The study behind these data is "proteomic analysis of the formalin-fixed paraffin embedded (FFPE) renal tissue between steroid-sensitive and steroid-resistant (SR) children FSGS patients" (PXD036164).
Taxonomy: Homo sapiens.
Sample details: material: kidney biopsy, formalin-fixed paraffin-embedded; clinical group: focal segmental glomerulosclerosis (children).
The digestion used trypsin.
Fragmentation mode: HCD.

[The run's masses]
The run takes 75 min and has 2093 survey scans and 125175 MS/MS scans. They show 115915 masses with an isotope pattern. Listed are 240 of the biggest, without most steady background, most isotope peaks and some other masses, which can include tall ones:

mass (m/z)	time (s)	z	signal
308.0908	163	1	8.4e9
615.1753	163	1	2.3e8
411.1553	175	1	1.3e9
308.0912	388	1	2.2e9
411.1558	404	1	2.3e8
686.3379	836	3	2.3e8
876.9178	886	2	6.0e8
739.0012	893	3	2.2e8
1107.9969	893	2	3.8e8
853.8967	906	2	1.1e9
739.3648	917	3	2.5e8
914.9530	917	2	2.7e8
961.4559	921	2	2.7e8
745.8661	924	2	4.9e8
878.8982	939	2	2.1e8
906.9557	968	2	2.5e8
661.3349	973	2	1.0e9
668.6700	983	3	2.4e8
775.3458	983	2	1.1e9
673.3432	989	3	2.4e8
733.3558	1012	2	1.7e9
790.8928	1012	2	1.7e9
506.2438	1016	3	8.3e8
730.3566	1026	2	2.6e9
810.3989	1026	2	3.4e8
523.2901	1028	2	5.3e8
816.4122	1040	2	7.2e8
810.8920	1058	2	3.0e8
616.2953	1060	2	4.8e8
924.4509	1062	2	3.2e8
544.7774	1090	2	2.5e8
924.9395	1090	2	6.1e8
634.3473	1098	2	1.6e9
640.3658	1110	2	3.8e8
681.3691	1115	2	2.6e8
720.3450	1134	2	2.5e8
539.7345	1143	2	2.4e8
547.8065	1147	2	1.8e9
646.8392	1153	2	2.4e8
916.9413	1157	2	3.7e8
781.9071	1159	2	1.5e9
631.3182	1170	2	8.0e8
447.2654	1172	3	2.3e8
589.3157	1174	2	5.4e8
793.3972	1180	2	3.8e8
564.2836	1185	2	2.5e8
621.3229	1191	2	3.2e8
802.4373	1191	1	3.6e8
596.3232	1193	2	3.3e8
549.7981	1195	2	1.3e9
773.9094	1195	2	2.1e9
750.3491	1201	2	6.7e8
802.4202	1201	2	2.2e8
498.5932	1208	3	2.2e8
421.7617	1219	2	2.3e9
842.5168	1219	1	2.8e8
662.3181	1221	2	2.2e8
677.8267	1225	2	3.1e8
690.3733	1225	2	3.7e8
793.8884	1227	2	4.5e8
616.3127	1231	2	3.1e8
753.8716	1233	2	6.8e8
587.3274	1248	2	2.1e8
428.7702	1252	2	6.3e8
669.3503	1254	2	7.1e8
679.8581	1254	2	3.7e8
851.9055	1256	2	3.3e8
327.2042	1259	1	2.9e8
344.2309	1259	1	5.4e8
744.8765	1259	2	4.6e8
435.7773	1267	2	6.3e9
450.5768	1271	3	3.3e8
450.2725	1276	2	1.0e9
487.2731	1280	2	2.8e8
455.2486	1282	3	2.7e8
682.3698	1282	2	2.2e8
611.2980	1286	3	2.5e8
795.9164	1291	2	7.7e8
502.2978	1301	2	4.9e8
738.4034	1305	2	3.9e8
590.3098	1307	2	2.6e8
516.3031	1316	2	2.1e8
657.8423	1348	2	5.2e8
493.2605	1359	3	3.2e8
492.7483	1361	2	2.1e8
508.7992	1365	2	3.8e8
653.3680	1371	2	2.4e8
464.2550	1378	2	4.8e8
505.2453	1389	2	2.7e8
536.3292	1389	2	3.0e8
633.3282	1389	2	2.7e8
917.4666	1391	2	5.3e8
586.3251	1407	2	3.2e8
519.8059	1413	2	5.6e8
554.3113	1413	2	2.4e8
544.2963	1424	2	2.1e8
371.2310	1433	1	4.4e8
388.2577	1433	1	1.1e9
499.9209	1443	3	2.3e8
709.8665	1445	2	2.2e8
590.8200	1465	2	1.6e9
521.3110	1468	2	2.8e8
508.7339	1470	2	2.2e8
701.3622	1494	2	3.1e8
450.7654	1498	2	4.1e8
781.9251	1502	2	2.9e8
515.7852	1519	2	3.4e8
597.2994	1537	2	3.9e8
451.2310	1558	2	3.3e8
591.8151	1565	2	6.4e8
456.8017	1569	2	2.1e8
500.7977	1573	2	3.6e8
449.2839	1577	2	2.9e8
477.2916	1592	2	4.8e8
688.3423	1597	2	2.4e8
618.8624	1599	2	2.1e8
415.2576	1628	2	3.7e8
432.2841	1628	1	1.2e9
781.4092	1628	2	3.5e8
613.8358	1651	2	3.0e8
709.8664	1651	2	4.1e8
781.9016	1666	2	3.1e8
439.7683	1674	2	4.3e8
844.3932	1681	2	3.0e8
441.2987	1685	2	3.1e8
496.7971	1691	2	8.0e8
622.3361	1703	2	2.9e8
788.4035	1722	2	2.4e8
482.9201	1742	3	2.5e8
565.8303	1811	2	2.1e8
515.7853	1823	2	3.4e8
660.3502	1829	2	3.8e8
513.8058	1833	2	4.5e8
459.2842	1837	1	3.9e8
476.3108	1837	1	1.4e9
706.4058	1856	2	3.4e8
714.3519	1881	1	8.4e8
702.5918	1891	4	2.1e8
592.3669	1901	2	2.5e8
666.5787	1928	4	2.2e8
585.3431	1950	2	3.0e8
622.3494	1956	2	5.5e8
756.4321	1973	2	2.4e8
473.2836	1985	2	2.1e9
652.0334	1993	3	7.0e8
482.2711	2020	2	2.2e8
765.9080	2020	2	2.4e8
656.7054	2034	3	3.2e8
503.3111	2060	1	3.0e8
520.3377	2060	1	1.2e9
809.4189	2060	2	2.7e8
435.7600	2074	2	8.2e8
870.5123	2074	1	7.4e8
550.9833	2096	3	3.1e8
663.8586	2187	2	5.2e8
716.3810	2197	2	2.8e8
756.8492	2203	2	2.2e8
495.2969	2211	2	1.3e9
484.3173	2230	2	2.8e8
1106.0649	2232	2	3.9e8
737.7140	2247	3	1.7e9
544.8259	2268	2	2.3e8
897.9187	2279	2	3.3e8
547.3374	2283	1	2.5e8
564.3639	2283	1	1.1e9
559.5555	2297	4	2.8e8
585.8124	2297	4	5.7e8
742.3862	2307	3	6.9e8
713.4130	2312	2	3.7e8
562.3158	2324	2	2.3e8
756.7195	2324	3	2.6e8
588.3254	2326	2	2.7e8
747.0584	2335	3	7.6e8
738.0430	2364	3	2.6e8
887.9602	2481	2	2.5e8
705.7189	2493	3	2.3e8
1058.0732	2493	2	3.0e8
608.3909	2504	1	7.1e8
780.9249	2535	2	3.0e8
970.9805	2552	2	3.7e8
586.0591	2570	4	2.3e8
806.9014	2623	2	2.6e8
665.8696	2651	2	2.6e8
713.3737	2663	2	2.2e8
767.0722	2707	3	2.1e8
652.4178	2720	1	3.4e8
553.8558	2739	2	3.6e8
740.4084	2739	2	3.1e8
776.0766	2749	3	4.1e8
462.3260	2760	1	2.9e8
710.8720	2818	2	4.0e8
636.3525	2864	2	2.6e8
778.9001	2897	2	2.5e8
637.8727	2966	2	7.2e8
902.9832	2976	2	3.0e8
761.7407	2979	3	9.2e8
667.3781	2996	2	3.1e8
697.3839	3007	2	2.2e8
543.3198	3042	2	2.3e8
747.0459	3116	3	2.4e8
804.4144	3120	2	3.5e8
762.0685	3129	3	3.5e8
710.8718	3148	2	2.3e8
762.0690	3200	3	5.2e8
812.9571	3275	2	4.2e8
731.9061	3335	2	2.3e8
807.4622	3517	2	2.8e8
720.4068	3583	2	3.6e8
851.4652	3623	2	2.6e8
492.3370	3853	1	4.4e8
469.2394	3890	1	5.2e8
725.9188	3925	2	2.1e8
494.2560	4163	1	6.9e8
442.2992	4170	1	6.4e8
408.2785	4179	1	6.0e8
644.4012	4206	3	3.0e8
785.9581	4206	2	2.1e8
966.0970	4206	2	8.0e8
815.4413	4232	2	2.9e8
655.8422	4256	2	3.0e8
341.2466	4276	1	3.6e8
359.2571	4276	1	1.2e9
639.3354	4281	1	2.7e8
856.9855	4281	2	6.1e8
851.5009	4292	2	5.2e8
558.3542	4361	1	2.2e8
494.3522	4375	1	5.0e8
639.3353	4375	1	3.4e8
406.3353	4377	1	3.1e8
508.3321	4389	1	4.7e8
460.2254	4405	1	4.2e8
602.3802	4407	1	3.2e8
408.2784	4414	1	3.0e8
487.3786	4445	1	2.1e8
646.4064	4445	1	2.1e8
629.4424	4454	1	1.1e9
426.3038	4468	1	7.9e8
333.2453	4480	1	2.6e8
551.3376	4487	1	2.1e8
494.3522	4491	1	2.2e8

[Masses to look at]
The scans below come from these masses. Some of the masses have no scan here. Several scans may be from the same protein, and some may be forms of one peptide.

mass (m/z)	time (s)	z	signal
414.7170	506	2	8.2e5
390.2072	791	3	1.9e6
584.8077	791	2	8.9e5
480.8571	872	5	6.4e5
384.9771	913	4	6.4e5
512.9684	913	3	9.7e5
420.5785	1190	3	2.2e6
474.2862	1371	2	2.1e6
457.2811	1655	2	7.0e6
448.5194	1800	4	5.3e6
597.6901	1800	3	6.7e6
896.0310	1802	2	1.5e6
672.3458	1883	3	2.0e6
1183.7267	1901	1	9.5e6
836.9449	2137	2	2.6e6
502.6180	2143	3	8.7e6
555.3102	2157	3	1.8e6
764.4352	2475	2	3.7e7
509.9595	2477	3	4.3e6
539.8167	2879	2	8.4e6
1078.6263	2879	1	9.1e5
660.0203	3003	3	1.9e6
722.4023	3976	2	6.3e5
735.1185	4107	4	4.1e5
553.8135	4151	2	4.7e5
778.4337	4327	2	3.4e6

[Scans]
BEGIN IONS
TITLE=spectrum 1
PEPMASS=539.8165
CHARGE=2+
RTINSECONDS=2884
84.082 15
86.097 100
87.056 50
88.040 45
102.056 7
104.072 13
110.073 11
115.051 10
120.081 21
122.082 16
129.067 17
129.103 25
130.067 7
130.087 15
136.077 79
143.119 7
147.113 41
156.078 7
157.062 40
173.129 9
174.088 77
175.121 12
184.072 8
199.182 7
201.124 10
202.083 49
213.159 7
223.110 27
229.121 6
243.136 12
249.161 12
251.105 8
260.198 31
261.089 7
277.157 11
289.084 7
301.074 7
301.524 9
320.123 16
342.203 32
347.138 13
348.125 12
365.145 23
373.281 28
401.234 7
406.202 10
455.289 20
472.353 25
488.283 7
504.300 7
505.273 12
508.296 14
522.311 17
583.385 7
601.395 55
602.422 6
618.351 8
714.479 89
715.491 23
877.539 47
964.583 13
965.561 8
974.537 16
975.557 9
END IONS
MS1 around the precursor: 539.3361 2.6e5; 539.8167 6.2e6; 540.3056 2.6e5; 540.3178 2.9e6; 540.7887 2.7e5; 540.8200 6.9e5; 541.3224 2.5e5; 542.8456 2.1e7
Top candidate: NSYLEVLLK - 99%
Protein: Protein disulfide-isomerase A6 (PDIA6, Q15084)
Interpreted peaks:
- K-NH3 immonium, 84.082
- L/I immonium, 86.097
- a1, 87.056
- E immonium, 102.056
- y1-H2O, 129.103
- y1-NH3, 130.087
- Y immonium, 136.077
- y1, 147.113
- a2, 174.088
- b2-H2O, 184.072
- int EV-CO, 201.124
- b2, 202.083
- int VL, 213.159
- int SY-CO, 223.110
- int EV, 229.121
- int LE, 243.136
- int YL-CO, 249.161
- int SY, 251.105
- y2, 260.198
- int YL, 277.157
- int LEV, 342.203
- b3-H2O, 347.138
- b3-NH3, 348.125
- b3, 365.145
- y3, 373.281
- int YLE, 406.202
- int LEVL, 455.289
- y4, 472.353
- y5-H2O, 583.385
- y5, 601.395
- y6, 714.479
- y7, 877.539
- y8, 964.583

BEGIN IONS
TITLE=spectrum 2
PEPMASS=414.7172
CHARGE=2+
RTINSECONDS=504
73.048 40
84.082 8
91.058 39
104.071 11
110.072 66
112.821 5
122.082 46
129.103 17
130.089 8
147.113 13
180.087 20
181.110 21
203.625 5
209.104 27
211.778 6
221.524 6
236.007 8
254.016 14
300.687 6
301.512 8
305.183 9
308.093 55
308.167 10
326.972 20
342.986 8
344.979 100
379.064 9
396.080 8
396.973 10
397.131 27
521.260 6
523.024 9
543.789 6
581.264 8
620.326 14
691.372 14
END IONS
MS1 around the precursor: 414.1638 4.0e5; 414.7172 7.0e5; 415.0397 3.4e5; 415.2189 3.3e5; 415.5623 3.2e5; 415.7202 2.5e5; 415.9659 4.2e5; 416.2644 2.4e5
Top candidate: HAVSEGTK - 99%
Protein: Histone H2B type 1-D (H2BC5, P58876) (or a close relative)
Interpreted peaks:
- K-NH3 immonium, 84.082
- H immonium, 110.072
- y1-H2O, 129.103
- y1-NH3, 130.089
- y1, 147.113
- a2, 181.110
- b2, 209.104
- y3, 305.183
- b3, 308.167
- y5, 521.260
- b6, 581.264
- y6, 620.326
- y7, 691.372

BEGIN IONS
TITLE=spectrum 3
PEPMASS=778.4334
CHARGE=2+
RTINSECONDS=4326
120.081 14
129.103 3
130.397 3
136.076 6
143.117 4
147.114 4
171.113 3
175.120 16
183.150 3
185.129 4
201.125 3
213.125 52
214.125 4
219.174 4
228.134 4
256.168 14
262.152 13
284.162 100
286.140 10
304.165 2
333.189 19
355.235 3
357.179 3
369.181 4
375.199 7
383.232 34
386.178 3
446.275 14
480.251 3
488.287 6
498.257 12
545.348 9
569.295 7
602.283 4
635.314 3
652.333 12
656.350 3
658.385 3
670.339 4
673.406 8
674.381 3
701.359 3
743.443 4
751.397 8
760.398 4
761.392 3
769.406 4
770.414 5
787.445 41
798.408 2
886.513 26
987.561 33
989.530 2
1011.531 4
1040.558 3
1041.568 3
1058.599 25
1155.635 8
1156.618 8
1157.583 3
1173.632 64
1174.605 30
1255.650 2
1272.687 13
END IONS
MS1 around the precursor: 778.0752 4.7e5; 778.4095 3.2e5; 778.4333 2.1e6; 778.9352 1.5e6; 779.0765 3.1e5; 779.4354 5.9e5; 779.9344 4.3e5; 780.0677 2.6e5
Top candidate: (+27.99)-LAAVDATVNQVLASR - 90%
Protein: Protein disulfide-isomerase A6 (PDIA6, Q15084)
Interpreted peaks:
- int AV-CO, 143.117
- int AV, 171.113
- y1, 175.120
- a2, 185.129
- int TV, 201.125
- b2, 213.125
- b2 iso1, 214.125
- int QV, 228.134
- a3, 256.168
- y2, 262.152
- b3, 284.162
- int AVD, 286.140
- y3, 333.189
- a4, 355.235
- int AAVD, 357.179
- b4, 383.232
- y4, 446.275
- b5-H2O, 480.251
- b5, 498.257
- y5, 545.348
- b6, 569.295
- b7-H2O, 652.333
- b7, 670.339
- y6, 673.406
- b8-H2O, 751.397
- b8, 769.406
- y7-NH3, 770.414
- y7, 787.445
- y8, 886.513
- y9, 987.561
- y10-NH3, 1041.568
- y10, 1058.599
- y11, 1173.632
- y12, 1272.687

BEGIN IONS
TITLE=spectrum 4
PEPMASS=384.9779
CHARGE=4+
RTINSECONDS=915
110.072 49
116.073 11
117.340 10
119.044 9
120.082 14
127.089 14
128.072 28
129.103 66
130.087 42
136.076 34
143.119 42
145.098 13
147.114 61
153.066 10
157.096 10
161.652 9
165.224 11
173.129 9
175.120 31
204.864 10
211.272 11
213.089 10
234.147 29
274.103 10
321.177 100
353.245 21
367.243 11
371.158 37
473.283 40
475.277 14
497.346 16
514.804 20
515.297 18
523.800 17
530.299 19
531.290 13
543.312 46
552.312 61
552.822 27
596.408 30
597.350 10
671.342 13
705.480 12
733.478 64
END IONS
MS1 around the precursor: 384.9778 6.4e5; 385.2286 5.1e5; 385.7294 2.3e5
Top candidate: VLK(+28.03)QVHPDTGISSK - 85%
Protein: Histone H2B type 1-D (H2BC5, P58876) (or a close relative)
Interpreted peaks:
- H immonium, 110.072
- y1-H2O, 129.103
- y1-NH3, 130.087
- y1, 147.114
- int PD, 213.089
- y2, 234.147
- int DTG, 274.103
- y3, 321.177
- b6 2+, 367.243
- int PDTG, 371.158
- b8 2+, 473.283
- b4, 497.346
- b9-H2O 2+, 514.804
- b9-NH3 2+, 515.297
- b9 2+, 523.800
- b10-H2O 2+, 543.312
- b10 2+, 552.312
- b5, 596.408
- a6, 705.480
- b6, 733.478

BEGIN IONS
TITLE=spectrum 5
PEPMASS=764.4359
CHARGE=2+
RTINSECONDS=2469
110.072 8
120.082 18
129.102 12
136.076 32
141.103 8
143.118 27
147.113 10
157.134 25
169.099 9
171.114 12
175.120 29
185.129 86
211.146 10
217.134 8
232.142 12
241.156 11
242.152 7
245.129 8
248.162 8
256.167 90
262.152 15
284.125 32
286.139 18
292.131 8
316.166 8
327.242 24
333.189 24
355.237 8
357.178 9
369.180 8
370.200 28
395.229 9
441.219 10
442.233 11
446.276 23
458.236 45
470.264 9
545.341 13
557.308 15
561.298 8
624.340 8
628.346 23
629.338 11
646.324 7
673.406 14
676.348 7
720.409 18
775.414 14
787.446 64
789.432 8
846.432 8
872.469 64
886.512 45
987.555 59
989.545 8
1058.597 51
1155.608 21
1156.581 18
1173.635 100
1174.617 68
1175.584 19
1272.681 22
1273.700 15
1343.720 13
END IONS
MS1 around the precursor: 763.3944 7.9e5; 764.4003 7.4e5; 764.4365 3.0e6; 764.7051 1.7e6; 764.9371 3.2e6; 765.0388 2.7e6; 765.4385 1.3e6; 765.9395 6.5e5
Compared with scan 3, this peptide measures about 28.00 Da lighter. Recurring here: that scan's y5, y6, y7, y8, y9, y10, y11 and y12. Moved by the same mass: scan 3's b2 to 185.129, b3 to 256.167, b4 to 355.237, b5 to 470.264.
Top candidate: LAAVDATVNQVLASR - 99%
Protein: Protein disulfide-isomerase A6 (PDIA6, Q15084)
Interpreted peaks:
- int AV-CO, 143.118
- a2, 157.134
- int AV, 171.114
- y1, 175.120
- b2, 185.129
- int AAV, 242.152
- y2-NH3, 245.129
- b3, 256.167
- y2, 262.152
- int AVD, 286.139
- y3-NH3, 316.166
- a4, 327.242
- y3, 333.189
- b4, 355.237
- int AAVD, 357.178
- y4, 446.276
- b5, 470.264
- y5, 545.341
- b7-H2O, 624.340
- y12-NH3 2+, 628.346
- y6, 673.406
- y7, 787.446
- y8, 886.512
- y9, 987.555
- y10, 1058.597
- y11-H2O, 1155.608
- y11, 1173.635
- y12, 1272.681
- y13, 1343.720
Looks chimeric with: SAYQTIDSAEAPADPFAVPEGR [z=3] - y2 232.142, y4 458.236, y5 557.308, y7 775.414, y8 872.469

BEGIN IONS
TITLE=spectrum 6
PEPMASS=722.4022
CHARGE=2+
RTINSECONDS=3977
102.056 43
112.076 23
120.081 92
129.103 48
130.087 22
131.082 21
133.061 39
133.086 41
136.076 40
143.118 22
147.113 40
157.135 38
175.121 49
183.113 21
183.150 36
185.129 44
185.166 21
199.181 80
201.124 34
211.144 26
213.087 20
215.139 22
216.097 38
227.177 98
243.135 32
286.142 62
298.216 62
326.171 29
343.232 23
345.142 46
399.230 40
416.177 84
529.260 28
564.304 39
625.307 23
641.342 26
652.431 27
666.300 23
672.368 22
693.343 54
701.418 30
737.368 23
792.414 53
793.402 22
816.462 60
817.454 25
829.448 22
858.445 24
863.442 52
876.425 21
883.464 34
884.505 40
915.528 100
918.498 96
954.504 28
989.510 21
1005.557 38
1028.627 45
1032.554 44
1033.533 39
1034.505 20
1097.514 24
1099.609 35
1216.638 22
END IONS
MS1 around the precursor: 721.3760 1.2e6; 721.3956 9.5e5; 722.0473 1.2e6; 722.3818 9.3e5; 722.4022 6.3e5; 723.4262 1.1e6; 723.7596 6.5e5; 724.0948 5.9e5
Top candidate: (+57.02)-TGEAIVDAALSALR - 70%
Protein: Protein disulfide-isomerase A6 (PDIA6, Q15084), if the peptide is right
Interpreted peaks:
- E immonium, 102.056
- a1, 131.082
- y1, 175.121
- b2, 216.097
- int VDA, 286.142
- b3, 345.142
- b4, 416.177
- b5, 529.260
- y7, 701.418
- y8, 816.462
- y9, 915.528
- y10, 1028.627

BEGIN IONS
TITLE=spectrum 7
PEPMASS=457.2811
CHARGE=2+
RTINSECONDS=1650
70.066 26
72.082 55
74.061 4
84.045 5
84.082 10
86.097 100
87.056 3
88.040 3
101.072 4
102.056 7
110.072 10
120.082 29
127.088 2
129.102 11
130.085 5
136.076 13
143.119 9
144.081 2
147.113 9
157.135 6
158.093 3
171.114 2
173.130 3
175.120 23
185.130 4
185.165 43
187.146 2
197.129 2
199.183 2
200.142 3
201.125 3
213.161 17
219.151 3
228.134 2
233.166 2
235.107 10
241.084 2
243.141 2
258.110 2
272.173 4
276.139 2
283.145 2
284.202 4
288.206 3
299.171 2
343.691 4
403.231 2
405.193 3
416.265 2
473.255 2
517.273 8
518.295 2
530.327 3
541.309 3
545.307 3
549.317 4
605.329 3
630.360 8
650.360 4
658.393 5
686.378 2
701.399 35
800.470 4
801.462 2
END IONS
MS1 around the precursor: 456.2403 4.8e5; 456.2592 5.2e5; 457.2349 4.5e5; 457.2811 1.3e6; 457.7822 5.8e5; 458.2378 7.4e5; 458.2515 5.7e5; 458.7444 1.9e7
Top candidate: LVALNLDR - 99%
Protein: Small ribosomal subunit protein bS16m (MRPS16, Q9Y3D3)
Interpreted peaks:
- V immonium, 72.082
- L/I immonium, 86.097
- N immonium, 87.056
- D immonium, 88.040
- int VA-CO, 143.119
- int AL-CO, 157.135
- y1-NH3, 158.093
- int VA, 171.114
- y1, 175.120
- int AL, 185.130
- a2, 185.165
- int LN-CO, 200.142
- b2, 213.161
- int LN, 228.134
- b3, 284.202
- int ALN, 299.171
- y3, 403.231
- y4, 517.273
- y5, 630.360
- y6, 701.399
- y7, 800.470

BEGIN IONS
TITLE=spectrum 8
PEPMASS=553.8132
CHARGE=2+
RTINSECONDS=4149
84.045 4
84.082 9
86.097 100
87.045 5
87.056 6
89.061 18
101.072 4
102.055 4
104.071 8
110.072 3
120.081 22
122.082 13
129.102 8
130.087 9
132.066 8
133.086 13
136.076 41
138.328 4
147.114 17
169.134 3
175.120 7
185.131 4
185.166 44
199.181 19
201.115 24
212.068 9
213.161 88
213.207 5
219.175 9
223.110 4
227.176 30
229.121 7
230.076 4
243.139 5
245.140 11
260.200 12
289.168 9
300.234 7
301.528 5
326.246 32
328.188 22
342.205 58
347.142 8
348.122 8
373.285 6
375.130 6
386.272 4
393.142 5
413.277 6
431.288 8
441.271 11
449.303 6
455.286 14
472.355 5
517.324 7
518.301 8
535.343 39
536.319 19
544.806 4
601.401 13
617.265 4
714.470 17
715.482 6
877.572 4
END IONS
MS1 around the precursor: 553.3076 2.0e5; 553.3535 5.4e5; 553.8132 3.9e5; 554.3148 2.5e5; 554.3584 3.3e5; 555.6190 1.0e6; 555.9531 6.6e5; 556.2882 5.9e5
Compared with scan 1, this peptide measures about 27.99 Da heavier. Shared peaks include scan 1's y1, y2, y3, y4, y5 and y6. Shifted by that mass: that scan's b2 to 230.076, b3 to 393.142.
Top candidate: (+27.99)-NSYLEVLLK - 70%
Protein: Protein disulfide-isomerase A6 (PDIA6, Q15084), if the peptide is right
Interpreted peaks:
- E-H2O immonium, 84.045
- K-NH3 immonium, 84.082
- L/I immonium, 86.097
- N immonium, 87.056
- E immonium, 102.055
- y1-H2O, 129.102
- y1-NH3, 130.087
- Y immonium, 136.076
- y1, 147.114
- b2-H2O, 212.068
- b2, 230.076
- y2, 260.200
- int VLL, 326.246
- int LEV, 342.205
- y3, 373.285
- b3-H2O, 375.130
- b3, 393.142
- y4, 472.355
- prec-H2O 2+, 544.806
- y5, 601.401
- b5-H2O, 617.265
- y6, 714.470

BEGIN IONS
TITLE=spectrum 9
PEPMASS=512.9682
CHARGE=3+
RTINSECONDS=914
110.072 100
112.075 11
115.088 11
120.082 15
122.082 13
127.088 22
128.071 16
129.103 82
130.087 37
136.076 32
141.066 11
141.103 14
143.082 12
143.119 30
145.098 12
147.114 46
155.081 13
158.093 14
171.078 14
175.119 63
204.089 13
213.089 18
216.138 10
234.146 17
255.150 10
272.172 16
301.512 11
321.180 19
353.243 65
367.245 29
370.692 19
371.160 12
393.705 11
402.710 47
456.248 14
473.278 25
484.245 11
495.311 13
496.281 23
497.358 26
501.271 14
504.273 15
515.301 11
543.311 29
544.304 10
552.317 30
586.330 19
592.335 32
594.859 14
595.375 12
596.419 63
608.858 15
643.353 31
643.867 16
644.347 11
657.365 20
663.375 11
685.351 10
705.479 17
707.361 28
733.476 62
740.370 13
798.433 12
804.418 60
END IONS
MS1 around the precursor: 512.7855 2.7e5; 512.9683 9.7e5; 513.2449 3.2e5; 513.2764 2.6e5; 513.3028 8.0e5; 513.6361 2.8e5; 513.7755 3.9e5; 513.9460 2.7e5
The same neutral mass as scan 4, at another charge and at about the same time. Shared peaks include that scan's b5, b6, b6 2+, b8 2+, b10 2+, y1, y2 and y3.
Top candidate: VLK(+28.03)QVHPDTGISSK - 85%
Protein: Histone H2B type 1-D (H2BC5, P58876) (or a close relative)
Interpreted peaks:
- H immonium, 110.072
- y1-H2O, 129.103
- y1-NH3, 130.087
- y1, 147.114
- int PD, 213.089
- y2-H2O, 216.138
- y2, 234.146
- y3, 321.180
- b6 2+, 367.245
- int PDTG, 371.160
- y8-H2O 2+, 393.705
- y8 2+, 402.710
- b8 2+, 473.278
- int PDTGI, 484.245
- b4, 497.358
- b9-NH3 2+, 515.301
- b10-H2O 2+, 543.311
- b10 2+, 552.317
- y6, 592.335
- b5, 596.419
- b11 2+, 608.858
- b12-NH3 2+, 643.867
- a6, 705.479
- y7, 707.361
- b6, 733.476
- y8, 804.418

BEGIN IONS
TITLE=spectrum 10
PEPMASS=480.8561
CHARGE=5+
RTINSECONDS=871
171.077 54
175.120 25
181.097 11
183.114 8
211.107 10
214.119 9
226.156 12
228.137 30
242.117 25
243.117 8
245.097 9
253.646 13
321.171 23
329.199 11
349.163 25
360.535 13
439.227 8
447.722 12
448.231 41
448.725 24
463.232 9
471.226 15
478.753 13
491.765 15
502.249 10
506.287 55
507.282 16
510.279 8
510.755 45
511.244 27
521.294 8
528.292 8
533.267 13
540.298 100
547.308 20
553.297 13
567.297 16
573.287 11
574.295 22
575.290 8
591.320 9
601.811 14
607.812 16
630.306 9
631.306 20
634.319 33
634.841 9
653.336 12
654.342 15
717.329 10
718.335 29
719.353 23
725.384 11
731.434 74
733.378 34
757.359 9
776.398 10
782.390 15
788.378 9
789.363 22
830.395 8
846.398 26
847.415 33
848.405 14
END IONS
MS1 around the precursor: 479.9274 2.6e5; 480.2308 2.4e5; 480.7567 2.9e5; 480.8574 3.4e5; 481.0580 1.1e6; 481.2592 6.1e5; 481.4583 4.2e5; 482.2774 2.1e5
Top candidate: MP(+15.99)GGPK(+14.02)PGGGPGLSTPGGHPKPPHR - 25%
Protein: Splicing factor, proline- and glutamine-rich (SFPQ, P23246), if the peptide is right
Interpreted peaks:
- y1, 175.120
- b2, 245.097
- y4 2+, 253.646
- int PGGH, 349.163
- y10 3+, 360.535
- y4, 506.287
- b12 2+, 510.755
- y10 2+, 540.298
- int PGLSTP, 553.297
- b13 2+, 567.297
- b14-H2O 2+, 601.811
- y6, 731.434
- b10-H2O, 848.405

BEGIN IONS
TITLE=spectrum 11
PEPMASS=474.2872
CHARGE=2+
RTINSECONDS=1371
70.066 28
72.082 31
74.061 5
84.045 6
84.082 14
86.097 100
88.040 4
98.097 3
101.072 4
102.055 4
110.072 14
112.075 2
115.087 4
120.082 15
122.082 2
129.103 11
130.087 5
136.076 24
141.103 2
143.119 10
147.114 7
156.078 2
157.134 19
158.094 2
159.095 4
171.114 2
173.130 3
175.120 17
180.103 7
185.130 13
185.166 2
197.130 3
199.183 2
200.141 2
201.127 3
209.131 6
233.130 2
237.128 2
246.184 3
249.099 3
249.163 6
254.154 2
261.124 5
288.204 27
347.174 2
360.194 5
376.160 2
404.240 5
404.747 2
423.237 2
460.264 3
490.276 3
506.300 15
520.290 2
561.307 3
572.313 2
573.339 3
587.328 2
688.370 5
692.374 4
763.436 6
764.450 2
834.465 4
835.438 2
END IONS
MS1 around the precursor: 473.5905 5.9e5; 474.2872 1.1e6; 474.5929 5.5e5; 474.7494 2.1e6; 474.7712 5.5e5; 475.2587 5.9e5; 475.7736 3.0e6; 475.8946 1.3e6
Top candidate: LAASVPYVK - 99%
Protein: Exportin-7 (XPO7, Q9UIA9)
Interpreted peaks:
- P immonium, 70.066
- V immonium, 72.082
- K-NH3 immonium, 84.082
- L/I immonium, 86.097
- y1-H2O, 129.103
- y1-NH3, 130.087
- Y immonium, 136.076
- y1, 147.114
- a2, 157.134
- b2, 185.130
- int VP, 197.130
- int PY-CO, 233.130
- y2, 246.184
- int PY, 261.124
- int VPY, 360.194
- y4, 506.300
- y7, 763.436
- y8, 834.465

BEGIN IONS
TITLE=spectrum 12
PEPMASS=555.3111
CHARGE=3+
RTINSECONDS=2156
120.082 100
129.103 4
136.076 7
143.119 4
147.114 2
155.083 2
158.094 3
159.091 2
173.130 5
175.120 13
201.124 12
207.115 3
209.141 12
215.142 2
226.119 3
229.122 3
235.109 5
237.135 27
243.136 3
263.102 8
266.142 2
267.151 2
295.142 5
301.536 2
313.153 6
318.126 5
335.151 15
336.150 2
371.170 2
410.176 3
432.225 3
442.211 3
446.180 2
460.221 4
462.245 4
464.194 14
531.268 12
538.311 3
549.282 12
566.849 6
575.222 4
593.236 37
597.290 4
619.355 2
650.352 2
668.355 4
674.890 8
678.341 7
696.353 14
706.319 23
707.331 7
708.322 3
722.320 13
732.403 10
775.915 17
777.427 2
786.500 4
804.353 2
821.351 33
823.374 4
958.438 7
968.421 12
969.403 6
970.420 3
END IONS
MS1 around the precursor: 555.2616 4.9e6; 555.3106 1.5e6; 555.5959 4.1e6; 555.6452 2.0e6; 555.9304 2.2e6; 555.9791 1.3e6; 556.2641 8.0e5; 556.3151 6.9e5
Top candidate: ISDSEGFK(+14.02)ANLSLLR - 35%
Protein: Splicing factor, proline- and glutamine-rich (SFPQ, P23246), if the peptide is right
Interpreted peaks:
- F immonium, 120.082
- y1-NH3, 158.094
- a2, 173.130
- y1, 175.120
- b2, 201.124
- y10 2+, 566.849
- y12 2+, 674.890
- y13 2+, 732.403
- y14 2+, 775.915

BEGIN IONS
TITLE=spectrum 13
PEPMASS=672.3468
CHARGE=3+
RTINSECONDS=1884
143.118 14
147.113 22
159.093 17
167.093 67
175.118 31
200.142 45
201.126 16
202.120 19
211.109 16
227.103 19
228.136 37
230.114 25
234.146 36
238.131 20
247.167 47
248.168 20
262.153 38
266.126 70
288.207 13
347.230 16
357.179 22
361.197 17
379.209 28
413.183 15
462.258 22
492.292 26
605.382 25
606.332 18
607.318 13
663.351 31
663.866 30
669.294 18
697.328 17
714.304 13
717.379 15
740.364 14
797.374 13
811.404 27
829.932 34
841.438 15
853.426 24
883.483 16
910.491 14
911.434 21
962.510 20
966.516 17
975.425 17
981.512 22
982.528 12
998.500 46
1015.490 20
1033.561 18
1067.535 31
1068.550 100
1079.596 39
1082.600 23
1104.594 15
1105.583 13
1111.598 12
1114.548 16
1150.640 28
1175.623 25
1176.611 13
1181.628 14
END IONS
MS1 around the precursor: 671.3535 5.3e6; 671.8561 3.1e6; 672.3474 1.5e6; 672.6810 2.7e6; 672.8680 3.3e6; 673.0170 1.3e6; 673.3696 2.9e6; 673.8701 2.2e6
Top candidate: NLEPEWAAAASEVK(+14.02)EQTK - 20% / NLEPEWAAAASE(+14.02)VKEQTK - 5% / NLEPEWAAAASEVKE(+14.02)QTK - 5%
Protein: Protein disulfide-isomerase A6 (PDIA6, Q15084), if the peptide is right
Interpreted peaks (best match):
- y1, 147.113
- W immonium, 159.093
- a2, 200.142
- b2-NH3, 211.109
- b2, 228.136
- int AAS, 230.114
- b3, 357.179
- int PEW, 413.183
- b15-H2O 2+, 811.404
- y15 2+, 829.932
- b8, 911.434
- y8, 962.510
- y9, 1033.561
- y10, 1104.594
- y11, 1175.623

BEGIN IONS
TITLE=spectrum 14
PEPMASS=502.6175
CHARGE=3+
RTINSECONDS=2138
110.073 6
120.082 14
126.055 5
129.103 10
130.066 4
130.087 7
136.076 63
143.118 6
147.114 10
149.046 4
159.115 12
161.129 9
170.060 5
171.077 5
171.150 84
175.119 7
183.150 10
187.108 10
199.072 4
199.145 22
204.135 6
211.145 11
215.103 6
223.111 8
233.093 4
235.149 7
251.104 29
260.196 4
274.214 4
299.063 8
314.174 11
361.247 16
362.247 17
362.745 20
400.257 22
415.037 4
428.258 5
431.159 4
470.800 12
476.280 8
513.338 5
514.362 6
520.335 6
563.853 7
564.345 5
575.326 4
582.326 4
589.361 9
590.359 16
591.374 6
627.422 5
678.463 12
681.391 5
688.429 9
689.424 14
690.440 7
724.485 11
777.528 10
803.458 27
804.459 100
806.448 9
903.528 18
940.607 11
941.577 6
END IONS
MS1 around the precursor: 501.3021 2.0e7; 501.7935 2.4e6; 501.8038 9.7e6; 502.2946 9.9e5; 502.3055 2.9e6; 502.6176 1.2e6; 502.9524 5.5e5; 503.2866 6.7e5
Top candidate: ESYSVYVYK(+28.03)VLK - 70%
Protein: Histone H2B type 1-D (H2BC5, P58876) (or a close relative), if the peptide is right
Interpreted peaks:
- y1-H2O, 129.103
- y1-NH3, 130.087
- Y immonium, 136.076
- y1, 147.114
- b2-H2O, 199.072
- y2, 260.196
- y7 2+, 470.800
- y8 2+, 520.335
- y9 2+, 563.853
- y5, 678.463
- y6, 777.528

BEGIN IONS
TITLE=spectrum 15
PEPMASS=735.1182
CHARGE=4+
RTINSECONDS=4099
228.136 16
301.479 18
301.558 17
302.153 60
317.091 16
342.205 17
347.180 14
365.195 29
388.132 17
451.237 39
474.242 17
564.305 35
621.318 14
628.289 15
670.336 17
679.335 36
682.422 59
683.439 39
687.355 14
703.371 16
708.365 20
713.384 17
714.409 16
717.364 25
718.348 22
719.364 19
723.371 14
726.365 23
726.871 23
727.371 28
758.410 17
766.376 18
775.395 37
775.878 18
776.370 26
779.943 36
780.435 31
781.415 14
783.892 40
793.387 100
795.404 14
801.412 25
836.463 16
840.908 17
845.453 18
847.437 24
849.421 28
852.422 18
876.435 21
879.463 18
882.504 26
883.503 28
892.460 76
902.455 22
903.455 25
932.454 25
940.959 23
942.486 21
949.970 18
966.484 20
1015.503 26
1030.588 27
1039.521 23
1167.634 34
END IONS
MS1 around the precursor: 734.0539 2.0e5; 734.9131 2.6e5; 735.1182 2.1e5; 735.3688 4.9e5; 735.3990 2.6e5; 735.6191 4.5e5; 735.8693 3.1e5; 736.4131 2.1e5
Top candidate: QVHPDTGISSK(+28.03)AMGIM(+15.99)NSFVNDIFER - 15% / QVHPDTGISSK(+28.03)AM(+15.99)GIMNSFVNDIFER - 15%
Protein: Histone H2B type 1-D (H2BC5, P58876) (or a close relative), if the peptide is right
Interpreted peaks (best match):
- b2, 228.136
- int MGI, 302.153
- b3-H2O, 347.180
- b3, 365.195
- y3, 451.237
- y4, 564.305
- y5, 679.335
- b14 2+, 719.364
- y6-NH3, 776.370
- y6, 793.387
- b16-NH3 2+, 840.908
- b16 2+, 849.421
- y7, 892.460
- b18-H2O 2+, 940.959
- b18 2+, 949.970
- y8, 1039.521

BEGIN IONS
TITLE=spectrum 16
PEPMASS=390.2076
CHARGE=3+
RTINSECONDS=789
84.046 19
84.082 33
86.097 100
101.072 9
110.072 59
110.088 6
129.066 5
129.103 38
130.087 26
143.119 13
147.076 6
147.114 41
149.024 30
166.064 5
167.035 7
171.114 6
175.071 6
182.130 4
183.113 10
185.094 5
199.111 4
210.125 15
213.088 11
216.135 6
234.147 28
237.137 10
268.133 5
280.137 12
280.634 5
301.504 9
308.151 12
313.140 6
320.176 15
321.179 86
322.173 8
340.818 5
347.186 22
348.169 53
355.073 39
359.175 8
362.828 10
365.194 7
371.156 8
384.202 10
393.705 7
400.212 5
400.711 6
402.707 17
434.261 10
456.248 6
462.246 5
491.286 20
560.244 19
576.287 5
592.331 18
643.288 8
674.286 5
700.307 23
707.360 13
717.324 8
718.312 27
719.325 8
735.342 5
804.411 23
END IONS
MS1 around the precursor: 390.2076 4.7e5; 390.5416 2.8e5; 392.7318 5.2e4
Compared with scan 4, this peptide measures about 368.28 Da lighter. The peaks in common include that scan's y1, y2 and y3. Moved by the same mass: that scan's b6 to 365.194 (b3 here).
Top candidate: QVHPDTGISSK - 99%
Protein: Histone H2B type 1-D (H2BC5, P58876) (or a close relative)
Interpreted peaks:
- Q-NH3 immonium, 84.046
- K-NH3 immonium, 84.082
- L/I immonium, 86.097
- a1, 101.072
- H immonium, 110.072
- y1-H2O, 129.103
- y1-NH3, 130.087
- int GI-CO, 143.119
- int SS-CO, 147.076
- y1, 147.114
- int GI, 171.114
- int SS, 175.071
- int PD-CO, 185.094
- b2-H2O, 210.125
- int PD, 213.088
- y2-H2O, 216.135
- y2, 234.147
- y5-H2O 2+, 237.137
- b5-H2O 2+, 280.137
- y3, 321.179
- b3-H2O, 347.186
- b3-NH3, 348.169
- b7-H2O 2+, 359.175
- b3, 365.194
- int PDTG, 371.156
- prec-H2O 3+, 384.202
- y8-H2O 2+, 393.705
- y8 2+, 402.707
- y4, 434.261
- b4, 462.246
- y5, 491.286
- b5-NH3, 560.244
- y6, 592.331
- y7, 707.360
- b7-H2O, 717.324
- b7-NH3, 718.312
- b7, 735.342
- y8, 804.411

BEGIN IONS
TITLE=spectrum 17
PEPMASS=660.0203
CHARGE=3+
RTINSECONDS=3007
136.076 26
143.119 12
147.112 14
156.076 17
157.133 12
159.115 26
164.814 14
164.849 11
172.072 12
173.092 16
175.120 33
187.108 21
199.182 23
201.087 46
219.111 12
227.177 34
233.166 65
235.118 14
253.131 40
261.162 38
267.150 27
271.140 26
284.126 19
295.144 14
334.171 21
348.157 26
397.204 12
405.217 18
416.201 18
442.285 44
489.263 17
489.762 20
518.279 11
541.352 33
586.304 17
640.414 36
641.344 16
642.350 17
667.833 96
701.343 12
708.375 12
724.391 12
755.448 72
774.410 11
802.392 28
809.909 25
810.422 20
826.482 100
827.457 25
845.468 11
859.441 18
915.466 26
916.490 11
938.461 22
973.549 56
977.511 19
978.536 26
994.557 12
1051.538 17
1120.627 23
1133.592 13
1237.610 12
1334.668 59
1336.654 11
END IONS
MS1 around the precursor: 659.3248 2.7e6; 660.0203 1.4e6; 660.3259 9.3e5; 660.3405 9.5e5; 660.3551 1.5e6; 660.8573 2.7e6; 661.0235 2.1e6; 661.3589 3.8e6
Top candidate: LFVGNLPADITEDEFK(+14.02)R - 55% / LFVGNLPADITEDE(+14.02)FKR - 20% / LFVGNLPADITED(+14.02)EFKR - 15%
Protein: Splicing factor, proline- and glutamine-rich (SFPQ, P23246)
Interpreted peaks (best match):
- y1, 175.120
- a2, 233.166
- b2, 261.162
- int VGN, 271.140
- int PAD, 284.126
- y11 2+, 667.833
- y5, 708.375
- b7-NH3, 724.391
- y14 2+, 809.909
- y15 2+, 859.441
- y7, 938.461
- y8, 1051.538
- y10, 1237.610
- y11, 1334.668

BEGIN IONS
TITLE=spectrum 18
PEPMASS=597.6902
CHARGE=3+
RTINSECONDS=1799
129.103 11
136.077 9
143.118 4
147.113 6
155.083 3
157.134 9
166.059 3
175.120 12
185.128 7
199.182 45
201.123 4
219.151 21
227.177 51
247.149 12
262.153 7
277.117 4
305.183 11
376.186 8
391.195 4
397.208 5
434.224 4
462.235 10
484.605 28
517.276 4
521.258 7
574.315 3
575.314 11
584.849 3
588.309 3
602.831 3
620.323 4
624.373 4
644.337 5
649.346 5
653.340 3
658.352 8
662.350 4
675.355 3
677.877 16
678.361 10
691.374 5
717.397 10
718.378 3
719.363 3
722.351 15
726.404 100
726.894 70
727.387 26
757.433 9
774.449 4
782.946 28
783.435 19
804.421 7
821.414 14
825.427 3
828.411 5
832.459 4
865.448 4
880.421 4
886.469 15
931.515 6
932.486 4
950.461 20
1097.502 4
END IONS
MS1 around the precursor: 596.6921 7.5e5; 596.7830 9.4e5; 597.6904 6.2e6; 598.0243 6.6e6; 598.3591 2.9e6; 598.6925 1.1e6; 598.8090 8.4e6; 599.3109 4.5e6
Against scan 2, this peptide measures about 962.63 Da heavier. The peaks in common include that scan's y1, y3, y5, y6 and y7.
Top candidate: LLLPGELAK(+28.03)HAVSEGTK - 85%
Protein: Histone H2B type 1-D (H2BC5, P58876) (or a close relative)
Interpreted peaks:
- y1-H2O, 129.103
- y1, 147.113
- a2, 199.182
- b2, 227.177
- y3, 305.183
- int LPGE, 397.208
- y4, 434.224
- y14 3+, 484.605
- y5, 521.258
- y11 2+, 584.849
- y6, 620.323
- int PGELAK(+28.03), 624.373
- y13 2+, 677.877
- y7, 691.374
- y14-H2O 2+, 717.397
- y14 2+, 726.404
- y15 2+, 782.946
- y8, 828.411

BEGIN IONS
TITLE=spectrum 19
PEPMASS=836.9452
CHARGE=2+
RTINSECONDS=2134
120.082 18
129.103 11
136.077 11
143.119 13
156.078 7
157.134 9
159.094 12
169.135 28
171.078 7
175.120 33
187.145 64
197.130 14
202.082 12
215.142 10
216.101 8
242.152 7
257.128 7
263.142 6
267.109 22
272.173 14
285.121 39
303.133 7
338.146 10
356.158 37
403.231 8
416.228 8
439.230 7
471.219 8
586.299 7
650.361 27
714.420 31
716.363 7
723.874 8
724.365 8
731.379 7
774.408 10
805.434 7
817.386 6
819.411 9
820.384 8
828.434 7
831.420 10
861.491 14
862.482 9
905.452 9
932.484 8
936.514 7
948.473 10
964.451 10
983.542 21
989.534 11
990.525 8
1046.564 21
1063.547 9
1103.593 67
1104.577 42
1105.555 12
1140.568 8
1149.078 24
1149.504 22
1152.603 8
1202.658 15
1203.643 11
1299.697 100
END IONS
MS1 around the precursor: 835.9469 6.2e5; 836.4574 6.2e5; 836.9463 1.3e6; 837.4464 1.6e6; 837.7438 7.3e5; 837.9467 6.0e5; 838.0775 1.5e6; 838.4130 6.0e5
Top candidate: (+57.02)-GSTAPVGGGAFPTIVER - 70%
Protein: Protein disulfide-isomerase A6 (PDIA6, Q15084), if the peptide is right
Interpreted peaks:
- F immonium, 120.082
- int PV-CO, 169.135
- y1, 175.120
- int TI-CO, 187.145
- int PV, 197.130
- b2, 202.082
- int TI, 215.142
- b3-H2O, 285.121
- b3, 303.133
- b4-H2O, 356.158
- y3, 403.231
- int PVGGGA, 439.230
- b5, 471.219
- y13 2+, 650.361
- y6, 714.420
- prec-NH3 2+, 828.434
- y7, 861.491
- y9, 989.534
- y10, 1046.564
- y11, 1103.593
- y12, 1202.658
- y13, 1299.697

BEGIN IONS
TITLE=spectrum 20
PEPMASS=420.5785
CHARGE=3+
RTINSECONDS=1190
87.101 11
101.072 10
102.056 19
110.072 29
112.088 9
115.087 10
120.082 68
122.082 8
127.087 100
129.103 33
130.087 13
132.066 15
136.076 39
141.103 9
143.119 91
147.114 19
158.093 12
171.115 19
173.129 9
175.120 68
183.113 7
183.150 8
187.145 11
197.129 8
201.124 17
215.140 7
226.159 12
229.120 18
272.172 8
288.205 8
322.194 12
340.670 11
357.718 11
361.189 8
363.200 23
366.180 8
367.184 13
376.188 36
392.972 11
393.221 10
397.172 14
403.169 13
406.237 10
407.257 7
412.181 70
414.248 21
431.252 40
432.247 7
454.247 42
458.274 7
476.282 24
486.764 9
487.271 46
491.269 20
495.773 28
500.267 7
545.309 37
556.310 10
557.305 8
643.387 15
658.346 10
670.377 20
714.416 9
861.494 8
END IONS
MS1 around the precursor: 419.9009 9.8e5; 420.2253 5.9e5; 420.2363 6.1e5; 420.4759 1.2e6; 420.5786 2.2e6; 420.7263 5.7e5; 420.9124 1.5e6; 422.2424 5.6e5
Top candidate: GIVEFASK(+14.02)PAAR - 90%
Protein: Splicing factor, proline- and glutamine-rich (SFPQ, P23246)
Interpreted peaks:
- E immonium, 102.056
- R-NH3 immonium, 112.088
- F immonium, 120.082
- a2, 143.119
- y1-NH3, 158.093
- b2, 171.115
- y1, 175.120
- y6 2+, 322.194
- y7 2+, 357.718
- int VEF, 376.188
- y4, 414.248
- y8 2+, 431.252
- y9-H2O 2+, 486.764
- y9 2+, 495.773
- y10 2+, 545.309
- y6, 643.387
- y8, 861.494

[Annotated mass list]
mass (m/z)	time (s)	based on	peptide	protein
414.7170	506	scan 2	HAVSEGTK	H2BC5 (or a close relative)
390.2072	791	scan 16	QVHPDTGISSK	H2BC5 (or a close relative)
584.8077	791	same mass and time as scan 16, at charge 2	QVHPDTGISSK	H2BC5 (or a close relative)
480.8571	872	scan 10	MP(+15.99)GGPK(+14.02)PGGGPGLSTPGGHPKPPHR (only a guess)	SFPQ, if the peptide is right
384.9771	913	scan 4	VLK(+28.03)QVHPDTGISSK	H2BC5 (or a close relative)
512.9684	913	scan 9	VLK(+28.03)QVHPDTGISSK	H2BC5 (or a close relative)
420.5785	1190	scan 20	GIVEFASK(+14.02)PAAR	SFPQ
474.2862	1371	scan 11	LAASVPYVK	XPO7
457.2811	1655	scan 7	LVALNLDR	MRPS16
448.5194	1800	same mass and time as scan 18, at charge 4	LLLPGELAK(+28.03)HAVSEGTK	H2BC5 (or a close relative)
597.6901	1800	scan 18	LLLPGELAK(+28.03)HAVSEGTK	H2BC5 (or a close relative)
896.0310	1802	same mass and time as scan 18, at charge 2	LLLPGELAK(+28.03)HAVSEGTK	H2BC5 (or a close relative)
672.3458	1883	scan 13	NLEPEWAAAASEVK(+14.02)EQTK (only a guess)	PDIA6, if the peptide is right
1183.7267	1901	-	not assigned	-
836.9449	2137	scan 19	(+57.02)-GSTAPVGGGAFPTIVER (uncertain)	PDIA6, if the peptide is right
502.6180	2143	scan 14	ESYSVYVYK(+28.03)VLK (uncertain)	H2BC5 (or a close relative), if the peptide is right
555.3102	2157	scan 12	ISDSEGFK(+14.02)ANLSLLR (only a guess)	SFPQ, if the peptide is right
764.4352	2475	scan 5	LAAVDATVNQVLASR	PDIA6
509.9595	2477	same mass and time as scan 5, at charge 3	LAAVDATVNQVLASR	PDIA6
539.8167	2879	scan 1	NSYLEVLLK	PDIA6
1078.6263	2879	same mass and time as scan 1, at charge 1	NSYLEVLLK	PDIA6
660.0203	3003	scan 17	LFVGNLPADITEDEFK(+14.02)R (site uncertain)	SFPQ
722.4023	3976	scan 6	(+57.02)-TGEAIVDAALSALR (uncertain)	PDIA6, if the peptide is right
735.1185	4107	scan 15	QVHPDTGISSK(+28.03)AMGIM(+15.99)NSFVNDIFER (only a guess)	H2BC5 (or a close relative), if the peptide is right
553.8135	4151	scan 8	(+27.99)-NSYLEVLLK (uncertain)	PDIA6, if the peptide is right
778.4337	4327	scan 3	(+27.99)-LAAVDATVNQVLASR	PDIA6

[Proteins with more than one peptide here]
- Scans 1, 3 and 5: 2 peptides of Protein disulfide-isomerase A6 (PDIA6, Q15084). These scans cover residues 217-231 and 314-322 of its 440 residues. Scans 6, 8, 13 and 19 may belong here too.
- Scans 2, 4, 9, 16 and 18: 4 peptides of Histone H2B type 1-D (H2BC5, P58876). These scans cover residues 45-58 and 101-117 of its 126 residues. Each could also come from a close relative. Scans 14 and 15 may belong here too.
- Scans 17 and 20: 2 peptides of Splicing factor, proline- and glutamine-rich (SFPQ, P23246). These scans cover residues 299-315 and 414-425 of its 707 residues. Scans 10 and 12 may belong here too.